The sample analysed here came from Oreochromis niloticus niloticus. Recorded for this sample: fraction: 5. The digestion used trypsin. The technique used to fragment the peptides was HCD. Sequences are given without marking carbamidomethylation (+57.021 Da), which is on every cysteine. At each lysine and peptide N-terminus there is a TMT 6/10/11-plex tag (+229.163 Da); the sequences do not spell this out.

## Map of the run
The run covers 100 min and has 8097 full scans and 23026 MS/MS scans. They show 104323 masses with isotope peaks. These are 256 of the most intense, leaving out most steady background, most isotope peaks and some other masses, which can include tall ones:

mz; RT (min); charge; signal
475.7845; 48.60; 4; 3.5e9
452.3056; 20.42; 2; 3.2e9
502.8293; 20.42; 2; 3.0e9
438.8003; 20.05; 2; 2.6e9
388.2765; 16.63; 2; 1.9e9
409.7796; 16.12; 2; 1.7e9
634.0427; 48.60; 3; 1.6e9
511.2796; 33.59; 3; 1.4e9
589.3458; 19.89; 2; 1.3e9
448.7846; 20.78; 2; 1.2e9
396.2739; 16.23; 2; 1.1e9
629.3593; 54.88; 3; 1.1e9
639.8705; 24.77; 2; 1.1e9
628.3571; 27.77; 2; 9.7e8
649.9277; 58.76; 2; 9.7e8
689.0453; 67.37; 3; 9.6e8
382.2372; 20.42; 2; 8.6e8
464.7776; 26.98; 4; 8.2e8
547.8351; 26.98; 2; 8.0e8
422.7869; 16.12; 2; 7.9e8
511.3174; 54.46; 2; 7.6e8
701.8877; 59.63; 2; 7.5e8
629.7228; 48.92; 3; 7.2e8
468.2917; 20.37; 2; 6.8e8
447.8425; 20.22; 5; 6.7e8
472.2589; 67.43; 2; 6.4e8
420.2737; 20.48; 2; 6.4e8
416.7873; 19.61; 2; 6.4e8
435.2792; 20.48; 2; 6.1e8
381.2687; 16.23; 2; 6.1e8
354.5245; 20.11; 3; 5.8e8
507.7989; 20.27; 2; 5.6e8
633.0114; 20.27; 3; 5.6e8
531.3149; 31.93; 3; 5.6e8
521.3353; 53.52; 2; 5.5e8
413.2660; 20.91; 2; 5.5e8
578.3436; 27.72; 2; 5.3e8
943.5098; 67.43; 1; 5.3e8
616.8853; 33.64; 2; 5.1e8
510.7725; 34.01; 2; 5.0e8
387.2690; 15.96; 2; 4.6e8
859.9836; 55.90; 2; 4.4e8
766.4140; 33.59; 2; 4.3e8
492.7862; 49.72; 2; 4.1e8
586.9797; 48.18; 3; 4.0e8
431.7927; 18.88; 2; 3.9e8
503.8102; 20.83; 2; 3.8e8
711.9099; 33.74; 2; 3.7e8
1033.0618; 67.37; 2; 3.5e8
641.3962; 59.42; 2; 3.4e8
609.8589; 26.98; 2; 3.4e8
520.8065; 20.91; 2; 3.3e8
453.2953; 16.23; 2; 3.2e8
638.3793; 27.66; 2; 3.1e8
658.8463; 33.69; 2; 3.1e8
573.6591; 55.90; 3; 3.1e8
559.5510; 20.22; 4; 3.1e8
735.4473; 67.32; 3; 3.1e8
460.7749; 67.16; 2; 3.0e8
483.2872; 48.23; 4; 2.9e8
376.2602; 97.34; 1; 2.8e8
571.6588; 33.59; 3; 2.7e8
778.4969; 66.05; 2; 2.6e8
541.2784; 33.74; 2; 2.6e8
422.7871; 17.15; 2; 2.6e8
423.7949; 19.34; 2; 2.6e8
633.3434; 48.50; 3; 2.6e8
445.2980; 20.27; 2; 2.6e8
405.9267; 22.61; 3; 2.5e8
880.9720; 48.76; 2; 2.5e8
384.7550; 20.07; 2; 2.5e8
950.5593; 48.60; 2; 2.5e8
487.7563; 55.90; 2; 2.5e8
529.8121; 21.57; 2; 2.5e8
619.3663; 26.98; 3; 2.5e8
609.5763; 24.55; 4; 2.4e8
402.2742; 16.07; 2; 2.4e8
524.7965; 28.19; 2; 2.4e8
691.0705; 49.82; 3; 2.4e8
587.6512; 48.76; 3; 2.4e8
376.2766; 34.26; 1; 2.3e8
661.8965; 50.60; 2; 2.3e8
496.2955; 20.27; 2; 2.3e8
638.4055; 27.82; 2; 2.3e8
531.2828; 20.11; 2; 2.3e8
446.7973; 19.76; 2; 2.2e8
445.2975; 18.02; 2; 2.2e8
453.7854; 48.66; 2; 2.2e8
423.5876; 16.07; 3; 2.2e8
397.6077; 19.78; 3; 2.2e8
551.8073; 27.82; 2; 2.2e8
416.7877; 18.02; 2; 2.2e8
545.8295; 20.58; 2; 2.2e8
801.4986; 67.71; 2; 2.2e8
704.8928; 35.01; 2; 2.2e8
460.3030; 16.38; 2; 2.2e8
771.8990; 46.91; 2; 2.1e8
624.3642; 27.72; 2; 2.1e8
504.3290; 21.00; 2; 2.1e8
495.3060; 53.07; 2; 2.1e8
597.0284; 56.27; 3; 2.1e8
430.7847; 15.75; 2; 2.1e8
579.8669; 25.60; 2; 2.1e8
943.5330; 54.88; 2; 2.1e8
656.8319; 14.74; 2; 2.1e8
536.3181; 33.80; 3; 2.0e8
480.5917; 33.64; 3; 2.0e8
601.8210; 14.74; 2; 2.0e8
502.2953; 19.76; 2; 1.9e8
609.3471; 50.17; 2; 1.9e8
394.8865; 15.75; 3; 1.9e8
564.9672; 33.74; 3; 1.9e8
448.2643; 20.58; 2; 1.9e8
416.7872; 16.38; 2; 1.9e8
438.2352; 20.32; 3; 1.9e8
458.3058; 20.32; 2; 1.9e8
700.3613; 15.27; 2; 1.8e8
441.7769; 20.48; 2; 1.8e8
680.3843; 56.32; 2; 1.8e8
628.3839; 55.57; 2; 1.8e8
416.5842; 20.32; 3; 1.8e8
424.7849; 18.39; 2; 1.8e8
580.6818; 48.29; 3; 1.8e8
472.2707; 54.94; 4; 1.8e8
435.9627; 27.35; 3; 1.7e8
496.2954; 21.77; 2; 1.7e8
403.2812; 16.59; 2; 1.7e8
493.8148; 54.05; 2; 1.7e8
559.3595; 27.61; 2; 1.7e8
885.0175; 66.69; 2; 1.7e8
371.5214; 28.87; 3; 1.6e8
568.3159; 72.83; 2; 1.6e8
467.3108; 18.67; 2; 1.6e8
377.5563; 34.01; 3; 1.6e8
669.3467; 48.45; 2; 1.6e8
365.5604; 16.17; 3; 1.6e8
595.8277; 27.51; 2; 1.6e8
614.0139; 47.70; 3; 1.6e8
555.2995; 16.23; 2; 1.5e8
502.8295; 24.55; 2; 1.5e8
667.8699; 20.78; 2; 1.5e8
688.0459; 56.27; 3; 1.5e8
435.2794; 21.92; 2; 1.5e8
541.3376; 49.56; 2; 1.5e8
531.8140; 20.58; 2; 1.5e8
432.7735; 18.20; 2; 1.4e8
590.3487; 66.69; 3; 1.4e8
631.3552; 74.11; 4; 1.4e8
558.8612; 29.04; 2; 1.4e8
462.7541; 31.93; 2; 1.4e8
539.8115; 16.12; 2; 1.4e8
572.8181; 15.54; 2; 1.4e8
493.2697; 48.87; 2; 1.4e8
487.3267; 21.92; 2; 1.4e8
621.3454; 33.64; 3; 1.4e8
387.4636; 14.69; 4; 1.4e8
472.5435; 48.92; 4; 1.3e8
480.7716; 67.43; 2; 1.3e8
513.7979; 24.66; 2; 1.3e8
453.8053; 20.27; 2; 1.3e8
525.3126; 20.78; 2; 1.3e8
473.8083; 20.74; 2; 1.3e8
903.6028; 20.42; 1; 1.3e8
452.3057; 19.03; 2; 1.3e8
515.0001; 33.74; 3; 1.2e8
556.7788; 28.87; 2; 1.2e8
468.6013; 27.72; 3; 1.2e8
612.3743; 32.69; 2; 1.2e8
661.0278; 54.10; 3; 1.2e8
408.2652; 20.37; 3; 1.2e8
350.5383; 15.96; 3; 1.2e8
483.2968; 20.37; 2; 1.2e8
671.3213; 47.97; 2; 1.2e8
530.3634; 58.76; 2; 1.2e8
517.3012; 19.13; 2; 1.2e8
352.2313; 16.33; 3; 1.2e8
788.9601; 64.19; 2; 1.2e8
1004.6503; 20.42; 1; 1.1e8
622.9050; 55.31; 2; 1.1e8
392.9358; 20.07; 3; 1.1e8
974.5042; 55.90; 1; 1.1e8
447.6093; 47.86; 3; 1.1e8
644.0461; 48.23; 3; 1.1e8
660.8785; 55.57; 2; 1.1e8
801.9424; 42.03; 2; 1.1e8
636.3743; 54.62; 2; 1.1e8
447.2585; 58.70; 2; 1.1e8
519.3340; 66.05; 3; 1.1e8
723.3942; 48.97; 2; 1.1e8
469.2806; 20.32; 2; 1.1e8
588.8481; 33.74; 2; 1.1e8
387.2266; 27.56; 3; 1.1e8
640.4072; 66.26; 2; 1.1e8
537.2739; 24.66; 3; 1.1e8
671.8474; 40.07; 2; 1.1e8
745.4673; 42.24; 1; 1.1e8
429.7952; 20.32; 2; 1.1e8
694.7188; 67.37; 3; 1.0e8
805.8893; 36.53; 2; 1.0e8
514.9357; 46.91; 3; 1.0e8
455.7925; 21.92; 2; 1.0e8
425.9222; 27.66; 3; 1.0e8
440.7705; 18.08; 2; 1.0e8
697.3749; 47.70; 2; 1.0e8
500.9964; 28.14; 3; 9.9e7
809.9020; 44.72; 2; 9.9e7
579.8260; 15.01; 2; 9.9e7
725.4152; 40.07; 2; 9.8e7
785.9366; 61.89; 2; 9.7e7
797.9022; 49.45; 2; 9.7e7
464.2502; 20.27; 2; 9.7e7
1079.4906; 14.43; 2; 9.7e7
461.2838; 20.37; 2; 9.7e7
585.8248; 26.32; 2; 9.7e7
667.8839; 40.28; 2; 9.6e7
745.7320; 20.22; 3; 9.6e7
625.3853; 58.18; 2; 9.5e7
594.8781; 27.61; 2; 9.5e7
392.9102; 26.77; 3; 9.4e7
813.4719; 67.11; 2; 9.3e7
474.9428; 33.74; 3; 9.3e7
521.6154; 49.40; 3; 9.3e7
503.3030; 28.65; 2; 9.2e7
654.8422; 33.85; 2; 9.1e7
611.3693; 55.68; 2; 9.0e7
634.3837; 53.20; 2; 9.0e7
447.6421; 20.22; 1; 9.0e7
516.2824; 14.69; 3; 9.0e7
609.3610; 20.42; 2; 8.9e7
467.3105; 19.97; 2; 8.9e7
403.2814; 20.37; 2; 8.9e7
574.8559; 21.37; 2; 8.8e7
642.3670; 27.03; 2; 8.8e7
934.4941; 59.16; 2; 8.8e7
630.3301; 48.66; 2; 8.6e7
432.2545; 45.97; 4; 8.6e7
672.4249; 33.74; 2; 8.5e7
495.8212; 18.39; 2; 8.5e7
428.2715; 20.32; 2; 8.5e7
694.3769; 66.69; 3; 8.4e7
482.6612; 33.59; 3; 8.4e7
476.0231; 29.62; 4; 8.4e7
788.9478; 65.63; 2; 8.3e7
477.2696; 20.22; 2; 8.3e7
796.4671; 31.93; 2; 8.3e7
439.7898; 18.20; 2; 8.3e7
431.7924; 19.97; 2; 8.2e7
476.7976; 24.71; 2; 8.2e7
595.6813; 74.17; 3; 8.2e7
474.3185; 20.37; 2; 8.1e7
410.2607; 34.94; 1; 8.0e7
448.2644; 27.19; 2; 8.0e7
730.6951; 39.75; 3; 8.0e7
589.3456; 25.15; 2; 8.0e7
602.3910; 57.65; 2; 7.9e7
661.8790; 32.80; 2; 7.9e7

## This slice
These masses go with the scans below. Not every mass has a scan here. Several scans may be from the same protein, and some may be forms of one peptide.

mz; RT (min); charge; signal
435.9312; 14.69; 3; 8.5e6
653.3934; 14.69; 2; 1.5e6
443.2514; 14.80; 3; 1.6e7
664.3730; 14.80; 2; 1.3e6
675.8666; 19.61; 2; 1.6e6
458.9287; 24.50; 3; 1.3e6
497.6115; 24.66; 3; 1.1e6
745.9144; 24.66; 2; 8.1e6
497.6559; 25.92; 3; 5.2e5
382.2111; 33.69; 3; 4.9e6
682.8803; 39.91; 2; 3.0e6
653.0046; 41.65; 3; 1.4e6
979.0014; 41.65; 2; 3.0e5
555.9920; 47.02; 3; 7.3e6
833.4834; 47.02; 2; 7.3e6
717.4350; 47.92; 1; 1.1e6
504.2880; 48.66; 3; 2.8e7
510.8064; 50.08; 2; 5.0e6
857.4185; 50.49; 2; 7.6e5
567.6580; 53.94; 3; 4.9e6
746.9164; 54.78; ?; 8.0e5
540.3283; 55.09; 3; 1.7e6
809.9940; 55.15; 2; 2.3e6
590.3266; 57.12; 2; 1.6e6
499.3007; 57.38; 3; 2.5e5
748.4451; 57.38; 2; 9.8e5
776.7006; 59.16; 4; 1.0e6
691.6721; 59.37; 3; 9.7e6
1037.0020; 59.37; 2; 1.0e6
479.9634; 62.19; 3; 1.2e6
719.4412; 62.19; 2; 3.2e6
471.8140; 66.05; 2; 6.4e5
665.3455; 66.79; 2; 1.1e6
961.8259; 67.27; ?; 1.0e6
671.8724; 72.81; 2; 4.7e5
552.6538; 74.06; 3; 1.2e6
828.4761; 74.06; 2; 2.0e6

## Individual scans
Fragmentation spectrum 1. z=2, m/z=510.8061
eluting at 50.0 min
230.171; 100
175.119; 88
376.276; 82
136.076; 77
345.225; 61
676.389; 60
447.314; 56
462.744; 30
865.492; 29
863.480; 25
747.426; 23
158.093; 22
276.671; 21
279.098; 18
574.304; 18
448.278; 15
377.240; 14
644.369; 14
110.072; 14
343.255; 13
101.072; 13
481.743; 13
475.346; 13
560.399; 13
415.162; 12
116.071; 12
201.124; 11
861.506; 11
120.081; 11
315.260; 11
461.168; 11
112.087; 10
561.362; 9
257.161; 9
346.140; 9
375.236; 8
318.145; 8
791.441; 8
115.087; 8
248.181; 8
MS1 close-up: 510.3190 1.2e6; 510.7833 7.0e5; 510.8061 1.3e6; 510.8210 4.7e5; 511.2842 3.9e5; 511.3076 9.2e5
Peak labels:
* 230.17 = whole tag
* 175.12 = y(1)
* 345.23 = y(3)
* 676.39 = b(4)
* 747.43 = b(5)
* 158.09 = y(1)-NH3
* 448.28 = b(2)
* 377.24 = b(1)
* 644.37 = y(6)
* 120.08 = immonium F
* 112.09 = immonium R-NH3
* 561.36 = b(3)
* 257.16 = y(2)-NH3
Proposed peptide: FAIDAVR [near certain]

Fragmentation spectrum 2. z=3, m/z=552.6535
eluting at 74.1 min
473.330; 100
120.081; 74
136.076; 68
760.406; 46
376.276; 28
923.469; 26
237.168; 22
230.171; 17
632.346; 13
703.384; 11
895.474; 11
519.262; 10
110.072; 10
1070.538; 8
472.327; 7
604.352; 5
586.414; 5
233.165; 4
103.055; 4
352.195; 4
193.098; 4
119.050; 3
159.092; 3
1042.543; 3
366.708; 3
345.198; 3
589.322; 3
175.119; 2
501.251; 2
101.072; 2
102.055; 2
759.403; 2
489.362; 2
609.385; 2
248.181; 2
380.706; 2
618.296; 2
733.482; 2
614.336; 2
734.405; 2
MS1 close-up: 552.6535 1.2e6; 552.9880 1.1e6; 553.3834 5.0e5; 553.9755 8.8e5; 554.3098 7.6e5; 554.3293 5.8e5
Peak labels:
* 473.33 = y(2)
* 120.08 = immonium F
* 136.08 = immonium Y
* 760.41 = b(6)
* 376.28 = y(1)
* 923.47 = b(7)
* 237.17 = y(2)^2
* 230.17 = whole tag
* 632.35 = b(4)
* 703.38 = b(5)
* 895.47 = a(7)
* 519.26 = b(3)
* 1070.54 = b(8)
* 604.35 = y(9)-NH3^2
* 586.41 = y(3)
* 1042.54 = a(8)
* 345.20 = b(1)
* 501.25 = b(3)-H2O
* 733.48 = y(4)
* 614.34 = b(4)-H2O
Proposed peptide: DSSIAGYFIPK [near certain]

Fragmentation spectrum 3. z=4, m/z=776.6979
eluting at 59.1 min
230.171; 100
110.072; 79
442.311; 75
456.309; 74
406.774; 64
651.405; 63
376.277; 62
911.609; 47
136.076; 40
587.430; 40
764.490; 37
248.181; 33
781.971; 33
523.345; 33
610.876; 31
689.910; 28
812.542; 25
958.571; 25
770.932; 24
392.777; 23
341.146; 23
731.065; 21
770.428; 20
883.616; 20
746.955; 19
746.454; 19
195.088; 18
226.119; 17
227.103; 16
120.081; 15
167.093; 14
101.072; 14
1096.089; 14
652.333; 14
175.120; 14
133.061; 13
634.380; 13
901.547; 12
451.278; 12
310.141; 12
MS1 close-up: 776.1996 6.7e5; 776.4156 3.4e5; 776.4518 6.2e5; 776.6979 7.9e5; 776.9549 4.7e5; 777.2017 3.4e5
Peak labels:
* 230.17 = whole tag
* 110.07 = immonium H
* 456.31 = b(4)^2
* 406.77 = b(3)^2
* 651.41 = y(3)
* 376.28 = y(1)
* 911.61 = b(4)
* 587.43 = b(1)
* 764.49 = y(4)
* 781.97 = b(11)^2
* 523.35 = y(2)
* 610.88 = b(7)^2
* 689.91 = b(9)^2
* 812.54 = b(3)
* 958.57 = y(6)
* 770.93 = y(11)^2 isotope
* 341.15 = int PEN
* 731.07 = y(18)^3
* 770.43 = y(11)^2
* 883.62 = a(4)
* 746.96 = b(10)^2 isotope
* 746.45 = b(10)^2
* 195.09 = int GH
* 226.12 = int PQ
* 227.10 = int PE
* 120.08 = immonium F
* 167.09 = int GH-CO
* 101.07 = immonium Q
* 1096.09 = y(18)^2
* 634.38 = y(3)-NH3
* 901.55 = y(5)
* 451.28 = y(5)^2
* 310.14 = int PPD
Proposed peptide: KPQVPPDGTLAPENLQGHIQFK with an M+2 precursor [likely]; KPQVPPDGTLAPEN[Deamidated]LQGHIQFK with an M+1 precursor [long shot]; KPQVPPDGTLAPENLQ[Deamidated]GHIQFK with an M+1 precursor [long shot]
The 1 Da shift has two readings: isotope or deamidation.

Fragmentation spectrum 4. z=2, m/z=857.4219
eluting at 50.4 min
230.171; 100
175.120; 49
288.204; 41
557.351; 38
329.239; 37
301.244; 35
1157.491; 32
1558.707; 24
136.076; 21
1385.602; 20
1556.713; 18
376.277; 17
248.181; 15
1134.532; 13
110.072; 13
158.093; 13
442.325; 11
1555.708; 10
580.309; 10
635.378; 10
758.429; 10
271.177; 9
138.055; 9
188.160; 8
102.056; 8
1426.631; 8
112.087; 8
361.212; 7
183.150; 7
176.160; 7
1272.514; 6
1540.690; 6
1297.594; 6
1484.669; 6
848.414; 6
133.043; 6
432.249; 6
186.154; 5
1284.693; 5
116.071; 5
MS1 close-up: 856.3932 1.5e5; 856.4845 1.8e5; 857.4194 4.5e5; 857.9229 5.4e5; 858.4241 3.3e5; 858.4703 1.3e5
Peak labels:
* 230.17 = whole tag
* 175.12 = y(1)
* 288.20 = y(2)
* 557.35 = b(3)
* 329.24 = b(1)
* 301.24 = a(1)
* 1157.49 = y(9)
* 136.08 = immonium Y
* 1385.60 = y(11)
* 1134.53 = b(8)
* 158.09 = y(1)-NH3
* 442.33 = b(2)
* 580.31 = y(4)
* 758.43 = b(5)
* 271.18 = y(2)-NH3
* 102.06 = immonium E
* 1426.63 = b(10)
* 112.09 = immonium R-NH3
* 1272.51 = y(10)
* 1297.59 = b(9)
* 848.41 = precursor-H2O^2
* 133.04 = immonium C(cam)
Proposed peptide: VLDSNSCEYELR [near certain]

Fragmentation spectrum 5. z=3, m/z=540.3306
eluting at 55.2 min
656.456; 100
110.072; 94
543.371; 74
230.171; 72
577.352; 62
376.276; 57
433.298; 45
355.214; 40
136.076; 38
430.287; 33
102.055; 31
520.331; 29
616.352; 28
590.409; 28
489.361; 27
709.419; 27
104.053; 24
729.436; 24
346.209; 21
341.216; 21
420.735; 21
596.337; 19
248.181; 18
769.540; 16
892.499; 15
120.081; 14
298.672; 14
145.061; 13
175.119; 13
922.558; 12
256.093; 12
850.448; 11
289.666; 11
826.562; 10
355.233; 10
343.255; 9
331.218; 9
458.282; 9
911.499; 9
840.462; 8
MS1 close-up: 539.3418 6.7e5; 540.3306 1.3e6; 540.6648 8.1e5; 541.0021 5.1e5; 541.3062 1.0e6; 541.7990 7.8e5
Peak labels:
* 656.46 = b(4)
* 543.37 = b(3)
* 230.17 = whole tag
* 577.35 = y(4)
* 376.28 = y(1)
* 433.30 = y(2)
* 430.29 = b(2)
* 102.06 = immonium E
* 520.33 = y(3)
* 769.54 = b(5)
* 850.45 = y(7)
* 826.56 = b(6)
* 331.22 = b(1)
Proposed peptide: TVILIGSEGSGK [near certain]

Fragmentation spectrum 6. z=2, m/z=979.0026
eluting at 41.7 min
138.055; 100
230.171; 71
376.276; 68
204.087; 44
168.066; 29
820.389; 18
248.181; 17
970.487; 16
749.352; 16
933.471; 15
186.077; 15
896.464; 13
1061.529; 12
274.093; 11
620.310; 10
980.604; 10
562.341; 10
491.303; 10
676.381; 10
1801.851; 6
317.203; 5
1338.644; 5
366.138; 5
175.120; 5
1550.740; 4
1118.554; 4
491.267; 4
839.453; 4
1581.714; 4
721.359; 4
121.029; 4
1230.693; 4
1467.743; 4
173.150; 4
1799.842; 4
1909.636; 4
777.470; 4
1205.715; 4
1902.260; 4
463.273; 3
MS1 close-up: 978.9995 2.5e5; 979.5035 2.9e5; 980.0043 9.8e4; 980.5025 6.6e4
Peak labels:
* 230.17 = whole tag
* 376.28 = y(1)
* 820.39 = b(6)
* 970.49 = precursor-NH3^2
* 749.35 = b(5)
* 933.47 = b(7)
* 896.46 = y(6)
* 1061.53 = b(8)
* 620.31 = b(4)
* 562.34 = y(3)
* 491.30 = y(2)
* 676.38 = y(4)
* 317.20 = b(1)
* 1118.55 = b(9)
* 491.27 = b(3)
* 839.45 = y(5)
* 1581.71 = b(13)
* 721.36 = a(5)
* 463.27 = a(3)
Proposed peptide: SSSEEALQGYNADK [near certain]

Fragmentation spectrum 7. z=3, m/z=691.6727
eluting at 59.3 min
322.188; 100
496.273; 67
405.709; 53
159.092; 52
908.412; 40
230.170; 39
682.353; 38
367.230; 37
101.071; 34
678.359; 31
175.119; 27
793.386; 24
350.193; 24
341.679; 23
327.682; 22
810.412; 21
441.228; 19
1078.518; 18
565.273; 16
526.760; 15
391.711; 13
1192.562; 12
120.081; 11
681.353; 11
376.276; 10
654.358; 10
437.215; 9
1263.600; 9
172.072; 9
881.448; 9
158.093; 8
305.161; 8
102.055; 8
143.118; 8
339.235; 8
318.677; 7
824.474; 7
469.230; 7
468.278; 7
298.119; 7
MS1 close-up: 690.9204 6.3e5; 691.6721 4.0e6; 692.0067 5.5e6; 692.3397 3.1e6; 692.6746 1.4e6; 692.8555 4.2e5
Peak labels:
* 322.19 = y(2)
* 496.27 = b(2)
* 405.71 = b(4)^2
* 159.09 = immonium W
* 908.41 = y(7)
* 230.17 = whole tag
* 682.35 = b(3)
* 367.23 = b(1)
* 101.07 = immonium Q
* 678.36 = y(5)
* 175.12 = y(1)
* 793.39 = y(6)
* 341.68 = b(3)^2
* 810.41 = b(4)
* 441.23 = b(5)^2
* 1078.52 = y(9)
* 565.27 = y(4)
* 526.76 = b(7)^2
* 1192.56 = y(10)
* 120.08 = immonium F
* 654.36 = a(3)
* 437.22 = y(3)
* 1263.60 = y(11)
* 172.07 = int NG
* 881.45 = b(5)
* 158.09 = y(1)-NH3
* 305.16 = y(2)-NH3
* 102.06 = immonium E
* 339.24 = a(1)
* 468.28 = a(2)
Proposed peptide: HEWQANGLDDIQDFR [near certain]

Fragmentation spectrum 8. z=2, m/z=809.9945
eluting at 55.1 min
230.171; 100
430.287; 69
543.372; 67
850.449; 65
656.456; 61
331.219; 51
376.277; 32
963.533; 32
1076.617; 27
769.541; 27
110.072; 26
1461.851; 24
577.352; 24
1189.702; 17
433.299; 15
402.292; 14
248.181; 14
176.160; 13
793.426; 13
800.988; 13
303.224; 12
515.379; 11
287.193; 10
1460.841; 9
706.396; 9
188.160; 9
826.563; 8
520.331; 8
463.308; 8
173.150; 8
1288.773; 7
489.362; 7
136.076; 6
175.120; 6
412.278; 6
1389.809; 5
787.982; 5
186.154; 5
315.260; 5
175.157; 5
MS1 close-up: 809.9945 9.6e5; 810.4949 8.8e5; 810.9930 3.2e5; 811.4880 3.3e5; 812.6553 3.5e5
Same neutral mass as scan 5, at another charge and at about the same time. The peaks in common include that scan's b(4), b(5), b(6), y(1), y(2), y(3), y(4) and y(7).
Peak labels:
* 230.17 = whole tag
* 430.29 = b(2)
* 543.37 = b(3)
* 850.45 = y(7)
* 656.46 = b(4)
* 331.22 = b(1)
* 376.28 = y(1)
* 963.53 = y(8)
* 1076.62 = y(9)
* 769.54 = b(5)
* 577.35 = y(4)
* 1189.70 = y(10)
* 433.30 = y(2)
* 402.29 = a(2)
* 793.43 = y(6)
* 800.99 = precursor-H2O^2
* 303.22 = a(1)
* 515.38 = a(3)
* 706.40 = y(5)
* 826.56 = b(6)
* 520.33 = y(3)
* 1288.77 = y(11)
* 412.28 = b(2)-H2O
Proposed peptide: TVILIGSEGSGK [near certain]

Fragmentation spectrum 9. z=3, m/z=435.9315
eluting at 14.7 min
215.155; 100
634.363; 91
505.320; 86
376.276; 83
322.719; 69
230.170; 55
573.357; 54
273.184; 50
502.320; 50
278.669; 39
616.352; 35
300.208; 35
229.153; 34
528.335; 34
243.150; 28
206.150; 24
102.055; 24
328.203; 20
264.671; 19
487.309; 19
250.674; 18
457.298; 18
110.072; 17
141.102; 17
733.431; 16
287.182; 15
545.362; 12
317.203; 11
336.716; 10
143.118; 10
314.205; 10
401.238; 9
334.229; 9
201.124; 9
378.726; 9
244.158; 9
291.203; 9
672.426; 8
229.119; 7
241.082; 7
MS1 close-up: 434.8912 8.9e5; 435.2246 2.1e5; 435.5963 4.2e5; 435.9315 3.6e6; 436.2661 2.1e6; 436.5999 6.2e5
Peak labels:
* 634.36 = y(3)
* 505.32 = y(2)
* 376.28 = y(1)
* 230.17 = whole tag
* 616.35 = y(3)-H2O
* 102.06 = immonium E
* 487.31 = y(2)-H2O
* 733.43 = y(4)
* 244.16 = y(2)-H2O^2
Proposed peptide: MLVVEEK [very likely]; SLEIEEK [long shot]
More than one sequence is compatible with the scan.

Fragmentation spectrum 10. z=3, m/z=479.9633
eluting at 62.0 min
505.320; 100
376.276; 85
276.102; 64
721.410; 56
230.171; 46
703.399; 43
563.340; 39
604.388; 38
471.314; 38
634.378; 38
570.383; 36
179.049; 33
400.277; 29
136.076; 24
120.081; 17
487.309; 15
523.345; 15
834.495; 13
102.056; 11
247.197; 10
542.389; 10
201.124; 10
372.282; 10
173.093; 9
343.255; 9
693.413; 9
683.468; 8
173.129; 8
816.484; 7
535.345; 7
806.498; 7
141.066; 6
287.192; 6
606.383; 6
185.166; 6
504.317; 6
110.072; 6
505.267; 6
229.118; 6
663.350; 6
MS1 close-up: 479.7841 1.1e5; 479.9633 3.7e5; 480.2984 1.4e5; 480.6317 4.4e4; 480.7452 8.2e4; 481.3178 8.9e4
Peak labels:
* 505.32 = y(2)
* 376.28 = y(1)
* 721.41 = b(5)
* 230.17 = whole tag
* 703.40 = b(5)-H2O
* 563.34 = b(3)
* 604.39 = y(3)
* 634.38 = b(4)
* 400.28 = b(2)
* 136.08 = immonium Y
* 487.31 = y(2)-H2O
* 834.50 = b(6)
* 102.06 = immonium E
* 201.12 = int SL
* 372.28 = a(2)
* 693.41 = a(5)
* 173.13 = int SL-CO
* 816.48 = b(6)-H2O
* 535.35 = a(3)
* 806.50 = a(6)
* 287.19 = b(1)
* 606.38 = a(4)
* 229.12 = int VE
Proposed peptide: GLYASLVEK [near certain]

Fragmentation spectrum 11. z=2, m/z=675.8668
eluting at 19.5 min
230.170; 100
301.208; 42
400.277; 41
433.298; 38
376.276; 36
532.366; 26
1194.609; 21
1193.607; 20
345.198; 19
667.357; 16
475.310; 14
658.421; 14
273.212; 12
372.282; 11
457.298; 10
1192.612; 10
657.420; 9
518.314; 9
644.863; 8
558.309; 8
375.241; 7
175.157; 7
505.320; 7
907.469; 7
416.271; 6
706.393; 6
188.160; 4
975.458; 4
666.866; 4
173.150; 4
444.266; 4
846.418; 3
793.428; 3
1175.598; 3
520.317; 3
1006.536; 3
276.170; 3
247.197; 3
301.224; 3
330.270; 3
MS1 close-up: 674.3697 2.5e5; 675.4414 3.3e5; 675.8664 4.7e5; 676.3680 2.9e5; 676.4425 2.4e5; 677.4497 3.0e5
Peak labels:
* 230.17 = whole tag
* 376.28 = y(1)
* 345.20 = b(1)
* 667.36 = precursor-NH3^2
* 558.31 = b(3)
* 505.32 = y(2)
* 907.47 = y(6)
* 416.27 = a(2)
* 706.39 = y(4)
* 975.46 = b(7)
* 666.87 = precursor-H2O^2
* 444.27 = b(2)
* 846.42 = b(6)
* 793.43 = y(5)
* 1006.54 = y(7)
Proposed peptide: DVNSSNEK [near certain]

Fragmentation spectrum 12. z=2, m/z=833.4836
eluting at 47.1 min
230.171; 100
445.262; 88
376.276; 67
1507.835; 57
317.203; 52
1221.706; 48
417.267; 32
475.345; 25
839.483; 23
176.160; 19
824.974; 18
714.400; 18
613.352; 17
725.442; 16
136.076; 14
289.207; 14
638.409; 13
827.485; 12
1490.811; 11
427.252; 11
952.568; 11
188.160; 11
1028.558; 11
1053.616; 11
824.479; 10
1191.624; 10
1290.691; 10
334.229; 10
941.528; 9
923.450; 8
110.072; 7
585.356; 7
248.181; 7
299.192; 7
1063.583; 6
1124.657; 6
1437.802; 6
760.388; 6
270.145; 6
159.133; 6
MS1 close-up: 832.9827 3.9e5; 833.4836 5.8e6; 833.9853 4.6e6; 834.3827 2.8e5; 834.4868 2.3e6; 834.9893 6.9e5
Peak labels:
* 230.17 = whole tag
* 445.26 = b(2)
* 376.28 = y(1)
* 317.20 = b(1)
* 1221.71 = y(9)
* 417.27 = a(2)
* 475.35 = y(2)
* 839.48 = y(5)
* 824.97 = precursor-NH3^2
* 714.40 = b(5)
* 613.35 = b(4)
* 725.44 = y(4)
* 136.08 = immonium Y
* 289.21 = a(1)
* 638.41 = y(3)
* 827.49 = b(6)
* 427.25 = b(2)-H2O
* 952.57 = y(6)
* 1028.56 = b(8)
* 1053.62 = y(7)
* 824.48 = precursor-H2O^2
* 1191.62 = b(9)
* 1290.69 = b(10)
* 941.53 = b(7)
* 585.36 = a(4)
* 1124.66 = y(8)
* 270.15 = int PAT
Proposed peptide: SQPATLNSYVK [near certain]

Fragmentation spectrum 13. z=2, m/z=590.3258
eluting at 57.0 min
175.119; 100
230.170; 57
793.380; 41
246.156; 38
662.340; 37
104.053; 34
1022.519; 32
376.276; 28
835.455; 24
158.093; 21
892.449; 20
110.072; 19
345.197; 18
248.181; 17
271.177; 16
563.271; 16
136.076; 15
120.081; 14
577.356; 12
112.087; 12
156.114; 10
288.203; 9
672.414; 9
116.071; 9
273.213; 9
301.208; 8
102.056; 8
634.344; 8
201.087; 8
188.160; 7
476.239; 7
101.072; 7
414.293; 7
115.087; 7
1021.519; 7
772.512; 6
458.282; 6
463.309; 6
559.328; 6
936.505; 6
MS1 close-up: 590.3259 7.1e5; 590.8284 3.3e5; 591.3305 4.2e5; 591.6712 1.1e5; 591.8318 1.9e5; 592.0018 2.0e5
Peak labels:
* 175.12 = y(1)
* 230.17 = whole tag
* 793.38 = b(5)
* 662.34 = b(4)
* 104.05 = immonium M
* 835.46 = y(7)
* 158.09 = y(1)-NH3
* 892.45 = b(6)
* 345.20 = b(1)
* 271.18 = y(2)-NH3
* 563.27 = b(3)
* 112.09 = immonium R-NH3
* 288.20 = y(2)
* 634.34 = a(4)
* 476.24 = b(2)
Proposed peptide: DMSVMVLR [near certain]

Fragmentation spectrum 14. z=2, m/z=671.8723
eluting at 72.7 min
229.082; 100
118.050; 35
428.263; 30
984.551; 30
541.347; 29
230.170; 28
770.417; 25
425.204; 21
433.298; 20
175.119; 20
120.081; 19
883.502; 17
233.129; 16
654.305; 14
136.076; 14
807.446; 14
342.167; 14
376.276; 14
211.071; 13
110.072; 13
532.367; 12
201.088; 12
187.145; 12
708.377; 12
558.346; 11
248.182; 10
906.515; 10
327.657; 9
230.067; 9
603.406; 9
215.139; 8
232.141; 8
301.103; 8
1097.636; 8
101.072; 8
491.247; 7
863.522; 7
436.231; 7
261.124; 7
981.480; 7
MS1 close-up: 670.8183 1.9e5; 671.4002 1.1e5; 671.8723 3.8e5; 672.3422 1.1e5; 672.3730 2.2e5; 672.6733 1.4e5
Peak labels: none
Proposed peptide: not identified

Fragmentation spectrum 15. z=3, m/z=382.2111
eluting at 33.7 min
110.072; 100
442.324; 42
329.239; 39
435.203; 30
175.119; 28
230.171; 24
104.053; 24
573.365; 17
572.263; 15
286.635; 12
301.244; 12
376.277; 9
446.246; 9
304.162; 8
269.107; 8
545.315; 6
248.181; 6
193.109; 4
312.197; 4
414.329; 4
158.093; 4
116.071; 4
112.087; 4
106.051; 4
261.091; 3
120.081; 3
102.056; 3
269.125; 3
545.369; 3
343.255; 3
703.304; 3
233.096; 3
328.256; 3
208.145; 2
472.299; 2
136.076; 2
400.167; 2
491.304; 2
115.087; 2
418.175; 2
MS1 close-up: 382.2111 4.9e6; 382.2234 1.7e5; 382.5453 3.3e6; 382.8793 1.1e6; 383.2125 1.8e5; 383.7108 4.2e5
Peak labels:
* 110.07 = immonium H
* 442.32 = b(2)
* 329.24 = b(1)
* 435.20 = y(3)
* 175.12 = y(1)
* 230.17 = whole tag
* 104.05 = immonium M
* 573.37 = b(3)
* 572.26 = y(4)
* 286.64 = y(4)^2
* 301.24 = a(1)
* 304.16 = y(2)
* 269.11 = int MH
* 414.33 = a(2)
* 158.09 = y(1)-NH3
* 112.09 = immonium R-NH3
* 261.09 = int ME
* 102.06 = immonium E
* 545.37 = a(3)
* 703.30 = y(5)
* 233.10 = int ME-CO
* 418.18 = y(3)-NH3
Proposed peptide: VLMHMER [near certain]

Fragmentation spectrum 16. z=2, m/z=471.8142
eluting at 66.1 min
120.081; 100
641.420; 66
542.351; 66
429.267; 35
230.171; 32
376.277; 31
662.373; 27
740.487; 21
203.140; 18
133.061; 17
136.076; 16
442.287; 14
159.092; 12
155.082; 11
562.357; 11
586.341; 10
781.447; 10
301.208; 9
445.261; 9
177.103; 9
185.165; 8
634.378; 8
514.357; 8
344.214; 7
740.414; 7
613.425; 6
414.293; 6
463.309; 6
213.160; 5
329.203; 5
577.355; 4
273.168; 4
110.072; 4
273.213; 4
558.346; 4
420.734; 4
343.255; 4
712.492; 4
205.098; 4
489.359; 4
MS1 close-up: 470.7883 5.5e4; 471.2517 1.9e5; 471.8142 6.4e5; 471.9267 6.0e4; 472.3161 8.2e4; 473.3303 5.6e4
Peak labels: none
Proposed peptide: unassigned

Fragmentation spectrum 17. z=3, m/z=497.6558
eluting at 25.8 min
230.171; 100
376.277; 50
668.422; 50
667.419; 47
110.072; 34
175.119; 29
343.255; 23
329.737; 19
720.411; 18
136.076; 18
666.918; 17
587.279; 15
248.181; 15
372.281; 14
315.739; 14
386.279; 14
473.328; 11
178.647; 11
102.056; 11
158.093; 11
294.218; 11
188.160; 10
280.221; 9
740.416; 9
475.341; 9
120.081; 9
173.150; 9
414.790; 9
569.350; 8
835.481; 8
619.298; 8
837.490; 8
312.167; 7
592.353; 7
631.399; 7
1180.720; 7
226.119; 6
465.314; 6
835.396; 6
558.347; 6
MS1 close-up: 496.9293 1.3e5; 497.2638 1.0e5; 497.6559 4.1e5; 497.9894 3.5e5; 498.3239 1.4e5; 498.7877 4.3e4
Peak labels:
* 230.17 = whole tag
* 376.28 = y(1)
* 329.74 = b(2)^2
* 720.41 = y(5)
* 386.28 = b(3)^2
* 102.06 = immonium E
* 294.22 = b(1)^2
* 414.79 = b(4)^2
* 592.35 = y(3)
* 558.35 = b(7)^2
Proposed peptide: KAIGASEK [near certain]

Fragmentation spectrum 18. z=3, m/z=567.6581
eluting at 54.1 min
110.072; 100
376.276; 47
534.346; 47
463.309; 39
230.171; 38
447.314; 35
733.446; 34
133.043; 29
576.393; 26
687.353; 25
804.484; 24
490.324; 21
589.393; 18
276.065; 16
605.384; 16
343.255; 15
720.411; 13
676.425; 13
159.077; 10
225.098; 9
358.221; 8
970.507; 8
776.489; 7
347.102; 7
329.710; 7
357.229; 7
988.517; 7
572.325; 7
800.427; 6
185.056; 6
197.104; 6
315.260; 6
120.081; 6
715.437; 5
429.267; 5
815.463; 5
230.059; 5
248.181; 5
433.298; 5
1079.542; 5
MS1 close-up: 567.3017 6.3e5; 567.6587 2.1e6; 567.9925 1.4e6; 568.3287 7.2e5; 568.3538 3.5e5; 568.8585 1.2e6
Peak labels:
* 110.07 = immonium H
* 376.28 = y(1)
* 463.31 = y(2)
* 230.17 = whole tag
* 576.39 = y(3)
* 687.35 = b(4)
* 970.51 = b(7)-H2O
* 357.23 = y(4)^2
* 988.52 = b(7)
* 572.33 = b(3)
Proposed peptide: NIDDLTSHLSK [likely]

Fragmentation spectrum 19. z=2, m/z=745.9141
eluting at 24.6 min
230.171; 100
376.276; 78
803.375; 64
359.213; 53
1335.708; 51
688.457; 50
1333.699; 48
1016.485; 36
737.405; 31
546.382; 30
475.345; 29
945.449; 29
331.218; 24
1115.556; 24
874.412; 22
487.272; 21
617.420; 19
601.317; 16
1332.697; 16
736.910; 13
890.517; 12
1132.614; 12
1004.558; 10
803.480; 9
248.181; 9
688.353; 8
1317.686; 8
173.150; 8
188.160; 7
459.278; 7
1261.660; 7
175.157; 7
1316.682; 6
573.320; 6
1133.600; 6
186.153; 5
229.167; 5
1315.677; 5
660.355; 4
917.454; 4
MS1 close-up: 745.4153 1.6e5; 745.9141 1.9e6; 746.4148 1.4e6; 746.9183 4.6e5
Peak labels:
* 230.17 = whole tag
* 376.28 = y(1)
* 803.38 = b(5)
* 359.21 = b(1)
* 688.46 = y(5)
* 1016.49 = b(8)
* 737.41 = precursor-NH3^2
* 546.38 = y(3)
* 475.35 = y(2)
* 945.45 = b(7)
* 331.22 = a(1)
* 1115.56 = b(9)
* 874.41 = b(6)
* 487.27 = b(2)
* 617.42 = y(4)
* 601.32 = b(3)
* 736.91 = precursor-H2O^2
* 890.52 = y(7)
* 1132.61 = y(9)
* 1004.56 = y(8)
* 803.48 = y(6)
* 688.35 = b(4)
* 459.28 = a(2)
* 573.32 = a(3)
* 660.36 = a(4)
* 917.45 = a(7)
Proposed peptide: EQNSDAAAVK [near certain]

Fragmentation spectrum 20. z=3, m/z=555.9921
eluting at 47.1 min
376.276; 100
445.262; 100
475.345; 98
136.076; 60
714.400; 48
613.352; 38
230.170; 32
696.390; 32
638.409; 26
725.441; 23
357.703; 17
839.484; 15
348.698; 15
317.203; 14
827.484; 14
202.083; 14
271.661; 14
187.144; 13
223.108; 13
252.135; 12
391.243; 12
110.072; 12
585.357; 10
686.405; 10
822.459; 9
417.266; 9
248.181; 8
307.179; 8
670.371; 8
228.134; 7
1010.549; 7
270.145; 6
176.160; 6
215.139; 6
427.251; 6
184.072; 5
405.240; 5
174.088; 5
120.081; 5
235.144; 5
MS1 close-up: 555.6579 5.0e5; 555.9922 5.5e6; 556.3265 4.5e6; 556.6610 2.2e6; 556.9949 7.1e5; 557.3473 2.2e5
Same neutral mass as scan 12, in a different charge state and at about the same time. The peaks in common include scan 12's b(4), b(5), b(6), y(1), y(2), y(3), y(4) and y(5).
Peak labels:
* 376.28 = y(1)
* 445.26 = b(2)
* 475.35 = y(2)
* 136.08 = immonium Y
* 714.40 = b(5)
* 613.35 = b(4)
* 230.17 = whole tag
* 696.39 = b(5)-H2O
* 638.41 = y(3)
* 725.44 = y(4)
* 839.48 = y(5)
* 317.20 = b(1)
* 827.48 = b(6)
* 202.08 = int NS
* 187.14 = int TL-CO
* 252.14 = int PAT-H2O
* 585.36 = a(4)
* 686.41 = a(5)
* 822.46 = y(5)-NH3
* 417.27 = a(2)
* 228.13 = int LN
* 1010.55 = b(8)-H2O
* 270.15 = int PAT
* 215.14 = int TL
* 427.25 = b(2)-H2O
* 184.07 = int NS-H2O
* 174.09 = int NS-CO
Proposed peptide: SQPATLNSYVK [near certain]

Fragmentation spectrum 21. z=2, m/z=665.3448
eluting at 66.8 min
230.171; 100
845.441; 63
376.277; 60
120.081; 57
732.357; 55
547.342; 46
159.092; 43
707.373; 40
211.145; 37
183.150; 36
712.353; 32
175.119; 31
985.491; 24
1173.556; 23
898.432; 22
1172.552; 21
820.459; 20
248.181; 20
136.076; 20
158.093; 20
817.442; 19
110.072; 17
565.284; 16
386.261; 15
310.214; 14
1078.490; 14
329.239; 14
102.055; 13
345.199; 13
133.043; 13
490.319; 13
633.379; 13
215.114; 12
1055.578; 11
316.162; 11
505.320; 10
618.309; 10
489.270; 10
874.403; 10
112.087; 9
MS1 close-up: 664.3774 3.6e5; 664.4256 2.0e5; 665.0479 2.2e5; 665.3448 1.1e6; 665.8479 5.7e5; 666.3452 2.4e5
Peak labels:
* 230.17 = whole tag
* 120.08 = immonium F
* 159.09 = immonium W
* 712.35 = b(4)
* 175.12 = y(1)
* 985.49 = y(8)
* 898.43 = b(5)
* 136.08 = immonium Y
* 158.09 = y(1)-NH3
* 565.28 = b(3)
* 345.20 = b(1)
* 215.11 = y(2)-NH3
* 316.16 = y(3)-NH3
* 112.09 = immonium R-NH3
Proposed peptide: DGYFWVTGR [near certain]

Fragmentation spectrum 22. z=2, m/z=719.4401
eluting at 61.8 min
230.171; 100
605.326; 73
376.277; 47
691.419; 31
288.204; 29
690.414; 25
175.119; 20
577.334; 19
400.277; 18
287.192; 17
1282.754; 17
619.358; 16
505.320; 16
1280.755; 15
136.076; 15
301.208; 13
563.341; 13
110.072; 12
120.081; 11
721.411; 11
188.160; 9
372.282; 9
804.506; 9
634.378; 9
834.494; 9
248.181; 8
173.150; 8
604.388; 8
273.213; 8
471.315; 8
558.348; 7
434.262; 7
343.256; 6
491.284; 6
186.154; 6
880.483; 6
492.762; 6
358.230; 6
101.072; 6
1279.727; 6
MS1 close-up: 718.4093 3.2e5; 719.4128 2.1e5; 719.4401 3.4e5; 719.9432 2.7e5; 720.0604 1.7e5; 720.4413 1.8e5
The same neutral mass as scan 10, in a different charge state and at about the same time. The peaks in common include scan 10's b(2), b(3), b(4), b(5), b(6), y(1), y(2) and y(3).
Peak labels:
* 230.17 = whole tag
* 376.28 = y(1)
* 400.28 = b(2)
* 287.19 = b(1)
* 505.32 = y(2)
* 136.08 = immonium Y
* 563.34 = b(3)
* 721.41 = b(5)
* 372.28 = a(2)
* 804.51 = y(5)
* 634.38 = b(4)
* 834.49 = b(6)
* 604.39 = y(3)
Proposed peptide: GLYASLVEK [near certain]

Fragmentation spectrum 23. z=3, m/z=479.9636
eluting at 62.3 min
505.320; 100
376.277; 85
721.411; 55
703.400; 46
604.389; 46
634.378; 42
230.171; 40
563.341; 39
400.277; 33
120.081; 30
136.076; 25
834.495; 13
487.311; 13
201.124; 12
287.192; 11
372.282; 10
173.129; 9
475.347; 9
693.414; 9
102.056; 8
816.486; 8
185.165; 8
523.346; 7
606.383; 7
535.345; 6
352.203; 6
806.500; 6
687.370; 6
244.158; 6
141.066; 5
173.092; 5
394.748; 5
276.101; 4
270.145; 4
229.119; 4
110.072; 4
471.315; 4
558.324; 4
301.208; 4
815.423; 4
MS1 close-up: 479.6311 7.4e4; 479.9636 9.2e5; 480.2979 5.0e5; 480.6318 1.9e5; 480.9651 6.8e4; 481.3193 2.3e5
The same precursor as scan 10 and at about the same time. Recurring here: that scan's b(2), b(3), b(4), b(5), b(6), y(1), y(2) and y(3).
Peak labels:
* 505.32 = y(2)
* 376.28 = y(1)
* 721.41 = b(5)
* 703.40 = b(5)-H2O
* 604.39 = y(3)
* 634.38 = b(4)
* 230.17 = whole tag
* 563.34 = b(3)
* 400.28 = b(2)
* 136.08 = immonium Y
* 834.50 = b(6)
* 487.31 = y(2)-H2O
* 201.12 = int SL
* 287.19 = b(1)
* 372.28 = a(2)
* 173.13 = int SL-CO
* 693.41 = a(5)
* 102.06 = immonium E
* 816.49 = b(6)-H2O
* 606.38 = a(4)
* 535.35 = a(3)
* 806.50 = a(6)
* 244.16 = y(2)-H2O^2
* 229.12 = int VE
Proposed peptide: GLYASLVEK [near certain]

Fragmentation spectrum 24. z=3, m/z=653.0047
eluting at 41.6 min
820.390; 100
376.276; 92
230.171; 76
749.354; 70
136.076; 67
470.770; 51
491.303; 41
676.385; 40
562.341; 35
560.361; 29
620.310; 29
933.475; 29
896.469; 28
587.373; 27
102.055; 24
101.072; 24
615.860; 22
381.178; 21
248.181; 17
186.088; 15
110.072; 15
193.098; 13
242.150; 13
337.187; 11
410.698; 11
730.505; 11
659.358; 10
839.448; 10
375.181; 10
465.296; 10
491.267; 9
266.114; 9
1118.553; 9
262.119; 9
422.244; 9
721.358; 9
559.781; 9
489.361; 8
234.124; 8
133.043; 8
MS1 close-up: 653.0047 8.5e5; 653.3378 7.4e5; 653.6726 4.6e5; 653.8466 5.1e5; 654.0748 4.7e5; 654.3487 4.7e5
Same neutral mass as scan 6, at another charge and at about the same time. The peaks in common include scan 6's b(7), b(9), y(1), y(2), y(3), y(4), y(5) and y(6).
Peak labels:
* 820.39 = b(6)
* 376.28 = y(1)
* 230.17 = whole tag
* 749.35 = b(5)
* 136.08 = immonium Y
* 491.30 = y(2)
* 676.39 = y(4)
* 562.34 = y(3)
* 620.31 = b(4)
* 933.48 = b(7)
* 896.47 = y(6)
* 102.06 = immonium E
* 101.07 = immonium Q
* 186.09 = int QG
* 242.15 = int LQ
* 659.36 = y(4)-NH3
* 839.45 = y(5)
* 491.27 = b(3)
* 1118.55 = b(9)
* 721.36 = a(5)
Proposed peptide: SSSEEALQGYNADK [near certain]

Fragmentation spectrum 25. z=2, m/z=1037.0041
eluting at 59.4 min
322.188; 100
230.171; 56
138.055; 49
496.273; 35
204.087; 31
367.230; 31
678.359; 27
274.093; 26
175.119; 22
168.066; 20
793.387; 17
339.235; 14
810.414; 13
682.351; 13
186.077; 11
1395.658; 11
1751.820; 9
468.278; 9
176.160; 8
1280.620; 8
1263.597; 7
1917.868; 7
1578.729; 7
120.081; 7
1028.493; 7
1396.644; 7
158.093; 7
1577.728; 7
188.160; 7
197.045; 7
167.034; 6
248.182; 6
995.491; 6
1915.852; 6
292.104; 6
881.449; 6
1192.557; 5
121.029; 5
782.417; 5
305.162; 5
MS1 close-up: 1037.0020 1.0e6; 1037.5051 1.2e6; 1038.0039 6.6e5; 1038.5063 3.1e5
The same neutral mass as scan 7, at another charge and at about the same time. The peaks in common include scan 7's b(4), b(5), y(1), y(2), y(5), y(6), y(10) and y(11).
Peak labels:
* 322.19 = y(2)
* 230.17 = whole tag
* 496.27 = b(2)
* 367.23 = b(1)
* 678.36 = y(5)
* 175.12 = y(1)
* 793.39 = y(6)
* 339.24 = a(1)
* 810.41 = b(4)
* 682.35 = b(3)
* 1395.66 = b(10)
* 1751.82 = b(13)
* 468.28 = a(2)
* 1280.62 = b(9)
* 1263.60 = y(11)
* 1578.73 = y(13) isotope
* 120.08 = immonium F
* 1028.49 = precursor-NH3^2
* 158.09 = y(1)-NH3
* 1577.73 = y(13)
* 995.49 = b(6)
* 881.45 = b(5)
* 1192.56 = y(10)
* 782.42 = a(4)
* 305.16 = y(2)-NH3
Proposed peptide: HEWQANGLDDIQDFR [near certain]

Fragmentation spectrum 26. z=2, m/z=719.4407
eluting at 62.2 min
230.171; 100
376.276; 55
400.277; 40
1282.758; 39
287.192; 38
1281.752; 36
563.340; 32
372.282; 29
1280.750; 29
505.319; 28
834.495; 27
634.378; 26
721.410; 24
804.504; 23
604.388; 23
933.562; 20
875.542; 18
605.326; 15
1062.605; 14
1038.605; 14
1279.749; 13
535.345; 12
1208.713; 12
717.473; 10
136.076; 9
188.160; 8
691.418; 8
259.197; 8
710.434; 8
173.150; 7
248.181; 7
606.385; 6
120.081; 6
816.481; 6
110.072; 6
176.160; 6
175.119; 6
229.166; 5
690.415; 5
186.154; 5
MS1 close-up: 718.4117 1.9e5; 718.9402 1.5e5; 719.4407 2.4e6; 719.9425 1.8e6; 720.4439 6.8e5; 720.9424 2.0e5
The same precursor as scan 22 and at about the same time. Shared peaks include scan 22's b(3), b(4), b(5), b(6), y(1), y(2), y(3) and y(5).
Peak labels:
* 230.17 = whole tag
* 376.28 = y(1)
* 400.28 = b(2)
* 287.19 = b(1)
* 563.34 = b(3)
* 372.28 = a(2)
* 505.32 = y(2)
* 834.50 = b(6)
* 634.38 = b(4)
* 721.41 = b(5)
* 804.50 = y(5)
* 604.39 = y(3)
* 933.56 = b(7)
* 875.54 = y(6)
* 1062.61 = b(8)
* 1038.61 = y(7)
* 535.35 = a(3)
* 717.47 = y(4)
* 136.08 = immonium Y
* 259.20 = a(1)
* 710.43 = precursor-H2O^2
* 606.39 = a(4)
* 816.48 = b(6)-H2O
Proposed peptide: GLYASLVEK [near certain]

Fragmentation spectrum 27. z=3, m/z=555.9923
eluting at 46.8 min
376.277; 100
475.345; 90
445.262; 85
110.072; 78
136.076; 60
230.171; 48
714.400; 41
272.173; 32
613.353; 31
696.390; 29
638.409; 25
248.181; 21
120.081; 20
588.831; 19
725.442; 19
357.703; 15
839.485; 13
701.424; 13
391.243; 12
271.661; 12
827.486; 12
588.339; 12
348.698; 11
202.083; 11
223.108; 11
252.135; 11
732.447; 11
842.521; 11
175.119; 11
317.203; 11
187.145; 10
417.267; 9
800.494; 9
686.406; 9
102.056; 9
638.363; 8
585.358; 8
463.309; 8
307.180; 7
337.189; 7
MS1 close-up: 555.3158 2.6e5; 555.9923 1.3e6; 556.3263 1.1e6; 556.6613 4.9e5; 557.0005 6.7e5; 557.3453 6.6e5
Same precursor as scan 20 and at about the same time. The peaks in common include scan 20's b(4), b(5), b(6), y(1), y(2), y(3), y(4) and y(5).
Peak labels:
* 376.28 = y(1)
* 475.35 = y(2)
* 445.26 = b(2)
* 136.08 = immonium Y
* 230.17 = whole tag
* 714.40 = b(5)
* 613.35 = b(4)
* 696.39 = b(5)-H2O
* 638.41 = y(3)
* 725.44 = y(4)
* 839.49 = y(5)
* 827.49 = b(6)
* 202.08 = int NS
* 317.20 = b(1)
* 417.27 = a(2)
* 686.41 = a(5)
* 585.36 = a(4)
Proposed peptide: SQPATLNSYVK [near certain]

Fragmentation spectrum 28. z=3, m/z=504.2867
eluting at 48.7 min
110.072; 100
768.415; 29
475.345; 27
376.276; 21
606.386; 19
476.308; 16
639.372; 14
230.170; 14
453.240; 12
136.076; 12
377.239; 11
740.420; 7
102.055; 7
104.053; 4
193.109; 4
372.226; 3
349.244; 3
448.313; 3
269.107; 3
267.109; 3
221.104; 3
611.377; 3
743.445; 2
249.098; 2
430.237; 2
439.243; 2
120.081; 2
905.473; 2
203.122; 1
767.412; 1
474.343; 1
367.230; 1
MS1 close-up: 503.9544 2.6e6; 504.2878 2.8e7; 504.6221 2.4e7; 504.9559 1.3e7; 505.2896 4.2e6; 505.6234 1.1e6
Peak labels:
* 110.07 = immonium H
* 768.42 = b(4)
* 475.35 = y(2)
* 376.28 = y(1)
* 606.39 = y(3)
* 476.31 = b(2)
* 639.37 = b(3)
* 230.17 = whole tag
* 453.24 = b(5)^2
* 136.08 = immonium Y
* 377.24 = b(1)
* 740.42 = a(4)
* 102.06 = immonium E
* 104.05 = immonium M
* 372.23 = y(4)^2
* 349.24 = a(1)
* 448.31 = a(2)
* 269.11 = int HM
* 267.11 = int EH
* 611.38 = a(3)
* 743.45 = y(4)
* 249.10 = int EH-H2O
* 120.08 = immonium F
* 905.47 = b(5)
Proposed peptide: FVYEHMVK [near certain]

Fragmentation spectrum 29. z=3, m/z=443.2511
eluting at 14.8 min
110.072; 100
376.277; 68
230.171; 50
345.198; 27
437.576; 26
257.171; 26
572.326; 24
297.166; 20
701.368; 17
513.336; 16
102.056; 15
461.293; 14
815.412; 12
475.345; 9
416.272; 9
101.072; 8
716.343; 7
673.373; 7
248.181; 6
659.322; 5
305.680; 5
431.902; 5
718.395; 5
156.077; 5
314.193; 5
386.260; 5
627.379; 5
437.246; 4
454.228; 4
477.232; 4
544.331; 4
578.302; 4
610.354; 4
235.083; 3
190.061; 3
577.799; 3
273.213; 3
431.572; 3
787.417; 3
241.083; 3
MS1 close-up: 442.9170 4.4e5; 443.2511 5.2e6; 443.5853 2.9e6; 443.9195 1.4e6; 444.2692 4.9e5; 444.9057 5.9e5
Peak labels:
* 110.07 = immonium H
* 376.28 = y(1)
* 230.17 = whole tag
* 345.20 = b(1)
* 437.58 = precursor-NH3^3
* 257.17 = y(2)^2
* 572.33 = b(3)
* 701.37 = b(4)
* 513.34 = y(2)
* 102.06 = immonium E
* 815.41 = b(5)
* 416.27 = a(2)
* 101.07 = immonium Q
* 673.37 = a(4)
* 305.68 = y(3)-NH3^2
* 314.19 = y(3)^2
* 627.38 = y(3)
* 437.25 = precursor-H2O^3
* 544.33 = a(3)
* 610.35 = y(3)-NH3
* 787.42 = a(5)
Proposed peptide: DVQENHK [near certain]

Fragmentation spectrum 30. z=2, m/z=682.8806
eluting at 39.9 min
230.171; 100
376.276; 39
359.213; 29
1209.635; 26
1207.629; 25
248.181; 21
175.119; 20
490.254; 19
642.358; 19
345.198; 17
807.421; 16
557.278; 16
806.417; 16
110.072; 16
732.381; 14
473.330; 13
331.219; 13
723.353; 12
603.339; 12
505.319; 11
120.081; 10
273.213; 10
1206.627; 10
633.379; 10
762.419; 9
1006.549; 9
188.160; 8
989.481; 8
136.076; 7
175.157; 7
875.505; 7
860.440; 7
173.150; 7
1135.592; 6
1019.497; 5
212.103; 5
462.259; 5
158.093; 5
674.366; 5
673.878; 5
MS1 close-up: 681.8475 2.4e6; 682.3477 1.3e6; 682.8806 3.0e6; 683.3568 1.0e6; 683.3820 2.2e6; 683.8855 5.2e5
Peak labels:
* 230.17 = whole tag
* 376.28 = y(1)
* 359.21 = b(1)
* 490.25 = b(2)
* 732.38 = b(4)
* 331.22 = a(1)
* 603.34 = b(3)
* 505.32 = y(2)
* 633.38 = y(3)
* 762.42 = y(4)
* 1006.55 = y(6)
* 989.48 = b(6)
* 875.51 = y(5)
* 860.44 = b(5)
* 462.26 = a(2)
* 674.37 = precursor-NH3^2
* 673.88 = precursor-H2O^2
Proposed peptide: EMLEQEK [near certain]

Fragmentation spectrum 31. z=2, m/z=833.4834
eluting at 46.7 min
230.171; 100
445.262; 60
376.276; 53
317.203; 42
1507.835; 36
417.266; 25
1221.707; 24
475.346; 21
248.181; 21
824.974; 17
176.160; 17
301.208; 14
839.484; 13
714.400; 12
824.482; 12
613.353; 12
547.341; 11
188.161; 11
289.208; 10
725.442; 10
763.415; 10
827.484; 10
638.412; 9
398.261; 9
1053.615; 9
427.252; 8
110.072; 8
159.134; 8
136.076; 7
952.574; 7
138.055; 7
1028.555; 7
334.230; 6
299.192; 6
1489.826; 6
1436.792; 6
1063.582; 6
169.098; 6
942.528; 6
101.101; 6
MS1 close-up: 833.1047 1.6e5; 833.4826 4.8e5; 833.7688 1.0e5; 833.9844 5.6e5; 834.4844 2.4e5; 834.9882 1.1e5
The same precursor as scan 12 and at about the same time. Shared peaks include that scan's y(1), y(2), y(3), y(4), y(5), y(6), y(7) and y(9).
Peak labels:
* 230.17 = whole tag
* 445.26 = b(2)
* 376.28 = y(1)
* 317.20 = b(1)
* 417.27 = a(2)
* 1221.71 = y(9)
* 475.35 = y(2)
* 824.97 = precursor-NH3^2
* 839.48 = y(5)
* 714.40 = b(5)
* 824.48 = precursor-H2O^2
* 613.35 = b(4)
* 289.21 = a(1)
* 725.44 = y(4)
* 827.48 = b(6)
* 638.41 = y(3)
* 1053.62 = y(7)
* 427.25 = b(2)-H2O
* 136.08 = immonium Y
* 952.57 = y(6)
* 1028.56 = b(8)
* 169.10 = int PA
Proposed peptide: SQPATLNSYVK [near certain]

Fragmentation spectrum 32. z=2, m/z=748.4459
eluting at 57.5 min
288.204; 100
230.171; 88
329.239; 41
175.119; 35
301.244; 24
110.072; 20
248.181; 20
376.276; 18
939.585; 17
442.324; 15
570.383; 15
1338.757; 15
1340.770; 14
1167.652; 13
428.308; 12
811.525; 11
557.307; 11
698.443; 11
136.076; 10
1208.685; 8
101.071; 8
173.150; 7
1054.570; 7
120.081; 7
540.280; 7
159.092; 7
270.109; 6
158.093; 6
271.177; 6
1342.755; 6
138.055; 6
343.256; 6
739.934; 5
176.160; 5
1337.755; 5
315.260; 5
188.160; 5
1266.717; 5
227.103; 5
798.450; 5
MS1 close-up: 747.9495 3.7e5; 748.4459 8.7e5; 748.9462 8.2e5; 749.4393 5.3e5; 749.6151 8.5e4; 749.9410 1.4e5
Peak labels:
* 288.20 = y(2)
* 230.17 = whole tag
* 329.24 = b(1)
* 175.12 = y(1)
* 301.24 = a(1)
* 939.59 = b(6)
* 442.32 = b(2)
* 570.38 = b(3)
* 1167.65 = y(10)
* 811.53 = b(5)
* 557.31 = y(5)
* 698.44 = b(4)
* 1208.69 = b(9)
* 101.07 = immonium Q
* 1054.57 = y(9)
* 540.28 = y(5)-NH3
* 270.11 = int PGD
* 158.09 = y(1)-NH3
* 271.18 = y(2)-NH3
* 739.93 = precursor-NH3^2
* 798.45 = y(7)
Proposed peptide: VLQQLQPGDLR [near certain]

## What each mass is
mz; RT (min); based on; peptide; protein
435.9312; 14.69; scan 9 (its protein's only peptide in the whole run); MLVVEEK; CNNM4 (rests on one peptide)
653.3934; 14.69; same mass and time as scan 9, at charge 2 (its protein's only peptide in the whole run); MLVVEEK; CNNM4 (rests on one peptide)
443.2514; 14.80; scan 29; DVQENHK; Steroid 21-hydroxylase (A0A669EXZ7)
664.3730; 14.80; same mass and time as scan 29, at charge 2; DVQENHK; Steroid 21-hydroxylase (A0A669EXZ7)
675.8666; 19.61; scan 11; DVNSSNEK; EIF4G2
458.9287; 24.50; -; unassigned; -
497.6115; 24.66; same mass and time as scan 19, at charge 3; EQNSDAAAVK; PGM2
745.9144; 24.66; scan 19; EQNSDAAAVK; PGM2
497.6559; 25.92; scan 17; KAIGASEK; tap1
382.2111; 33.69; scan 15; VLMHMER; NACHT domain-containing protein (I3KL60)
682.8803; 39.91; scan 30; EMLEQEK; EIF4G2
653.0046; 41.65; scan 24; SSSEEALQGYNADK; NACHT domain-containing protein (I3KL60)
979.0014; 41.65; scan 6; SSSEEALQGYNADK; NACHT domain-containing protein (I3KL60)
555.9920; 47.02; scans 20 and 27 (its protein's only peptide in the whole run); SQPATLNSYVK; prss1 (rests on one peptide)
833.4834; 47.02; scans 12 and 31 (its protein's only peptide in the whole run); SQPATLNSYVK; prss1 (rests on one peptide)
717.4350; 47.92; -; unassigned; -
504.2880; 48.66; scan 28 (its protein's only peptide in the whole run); FVYEHMVK; sdcbp2 (rests on one peptide)
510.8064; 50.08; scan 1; FAIDAVR; PGM2
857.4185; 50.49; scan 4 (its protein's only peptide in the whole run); VLDSNSCEYELR; MARK2 (rests on one peptide)
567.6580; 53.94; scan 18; NIDDLTSHLSK (uncertain); -
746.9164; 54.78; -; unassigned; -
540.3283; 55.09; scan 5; TVILIGSEGSGK; NACHT domain-containing protein (I3KL60)
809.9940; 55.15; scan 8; TVILIGSEGSGK; NACHT domain-containing protein (I3KL60)
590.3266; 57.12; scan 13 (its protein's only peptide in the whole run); DMSVMVLR; PADI3 (rests on one peptide)
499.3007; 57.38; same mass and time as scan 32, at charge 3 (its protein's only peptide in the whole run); VLQQLQPGDLR; BMP2K (rests on one peptide)
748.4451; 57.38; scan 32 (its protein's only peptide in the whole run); VLQQLQPGDLR; BMP2K (rests on one peptide)
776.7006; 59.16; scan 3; KPQVPPDGTLAPENLQGHIQFK with an M+2 precursor (uncertain); tap1
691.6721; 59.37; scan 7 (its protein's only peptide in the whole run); HEWQANGLDDIQDFR; CFL2 (rests on one peptide)
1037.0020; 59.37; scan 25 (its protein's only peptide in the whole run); HEWQANGLDDIQDFR; CFL2 (rests on one peptide)
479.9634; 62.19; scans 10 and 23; GLYASLVEK; tap1
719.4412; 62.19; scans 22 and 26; GLYASLVEK; tap1
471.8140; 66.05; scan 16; unassigned; -
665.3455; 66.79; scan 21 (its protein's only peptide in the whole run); DGYFWVTGR; ACSS2 (rests on one peptide)
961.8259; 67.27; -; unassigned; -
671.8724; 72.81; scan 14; unassigned; -
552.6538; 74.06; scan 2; DSSIAGYFIPK; Steroid 21-hydroxylase (A0A669EXZ7)
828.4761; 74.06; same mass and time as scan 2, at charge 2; DSSIAGYFIPK; Steroid 21-hydroxylase (A0A669EXZ7)

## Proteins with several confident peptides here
- Scans 1 and 19: 2 peptides of Phosphoglucomutase 2 (PGM2, I3JQW5). These scans cover residues 359-368 and 512-518 of its 611 residues.
- Scans 2 and 29: 2 peptides of Steroid 21-hydroxylase (LOC100703376, A0A669EXZ7). These scans cover residues 31-37 and 397-407 of its 521 residues.
- Scans 3, 10, 17, 22, 23 and 26: 3 peptides of Antigen peptide transporter 1 (tap1, I3JPU7). These scans cover residues 454-461, 469-490 and 713-721 of its 734 residues.
- Scans 5, 6, 8, 15 and 24: 3 peptides of NACHT domain-containing protein (I3KL60). These scans cover residues 66-77, 237-243 and 433-446 of its 528 residues.
- Scans 11 and 30: 2 peptides of Eukaryotic translation initiation factor 4 gamma 2 (EIF4G2, A0A669F0P5). These scans cover residues 53-60 and 791-797 of its 898 residues.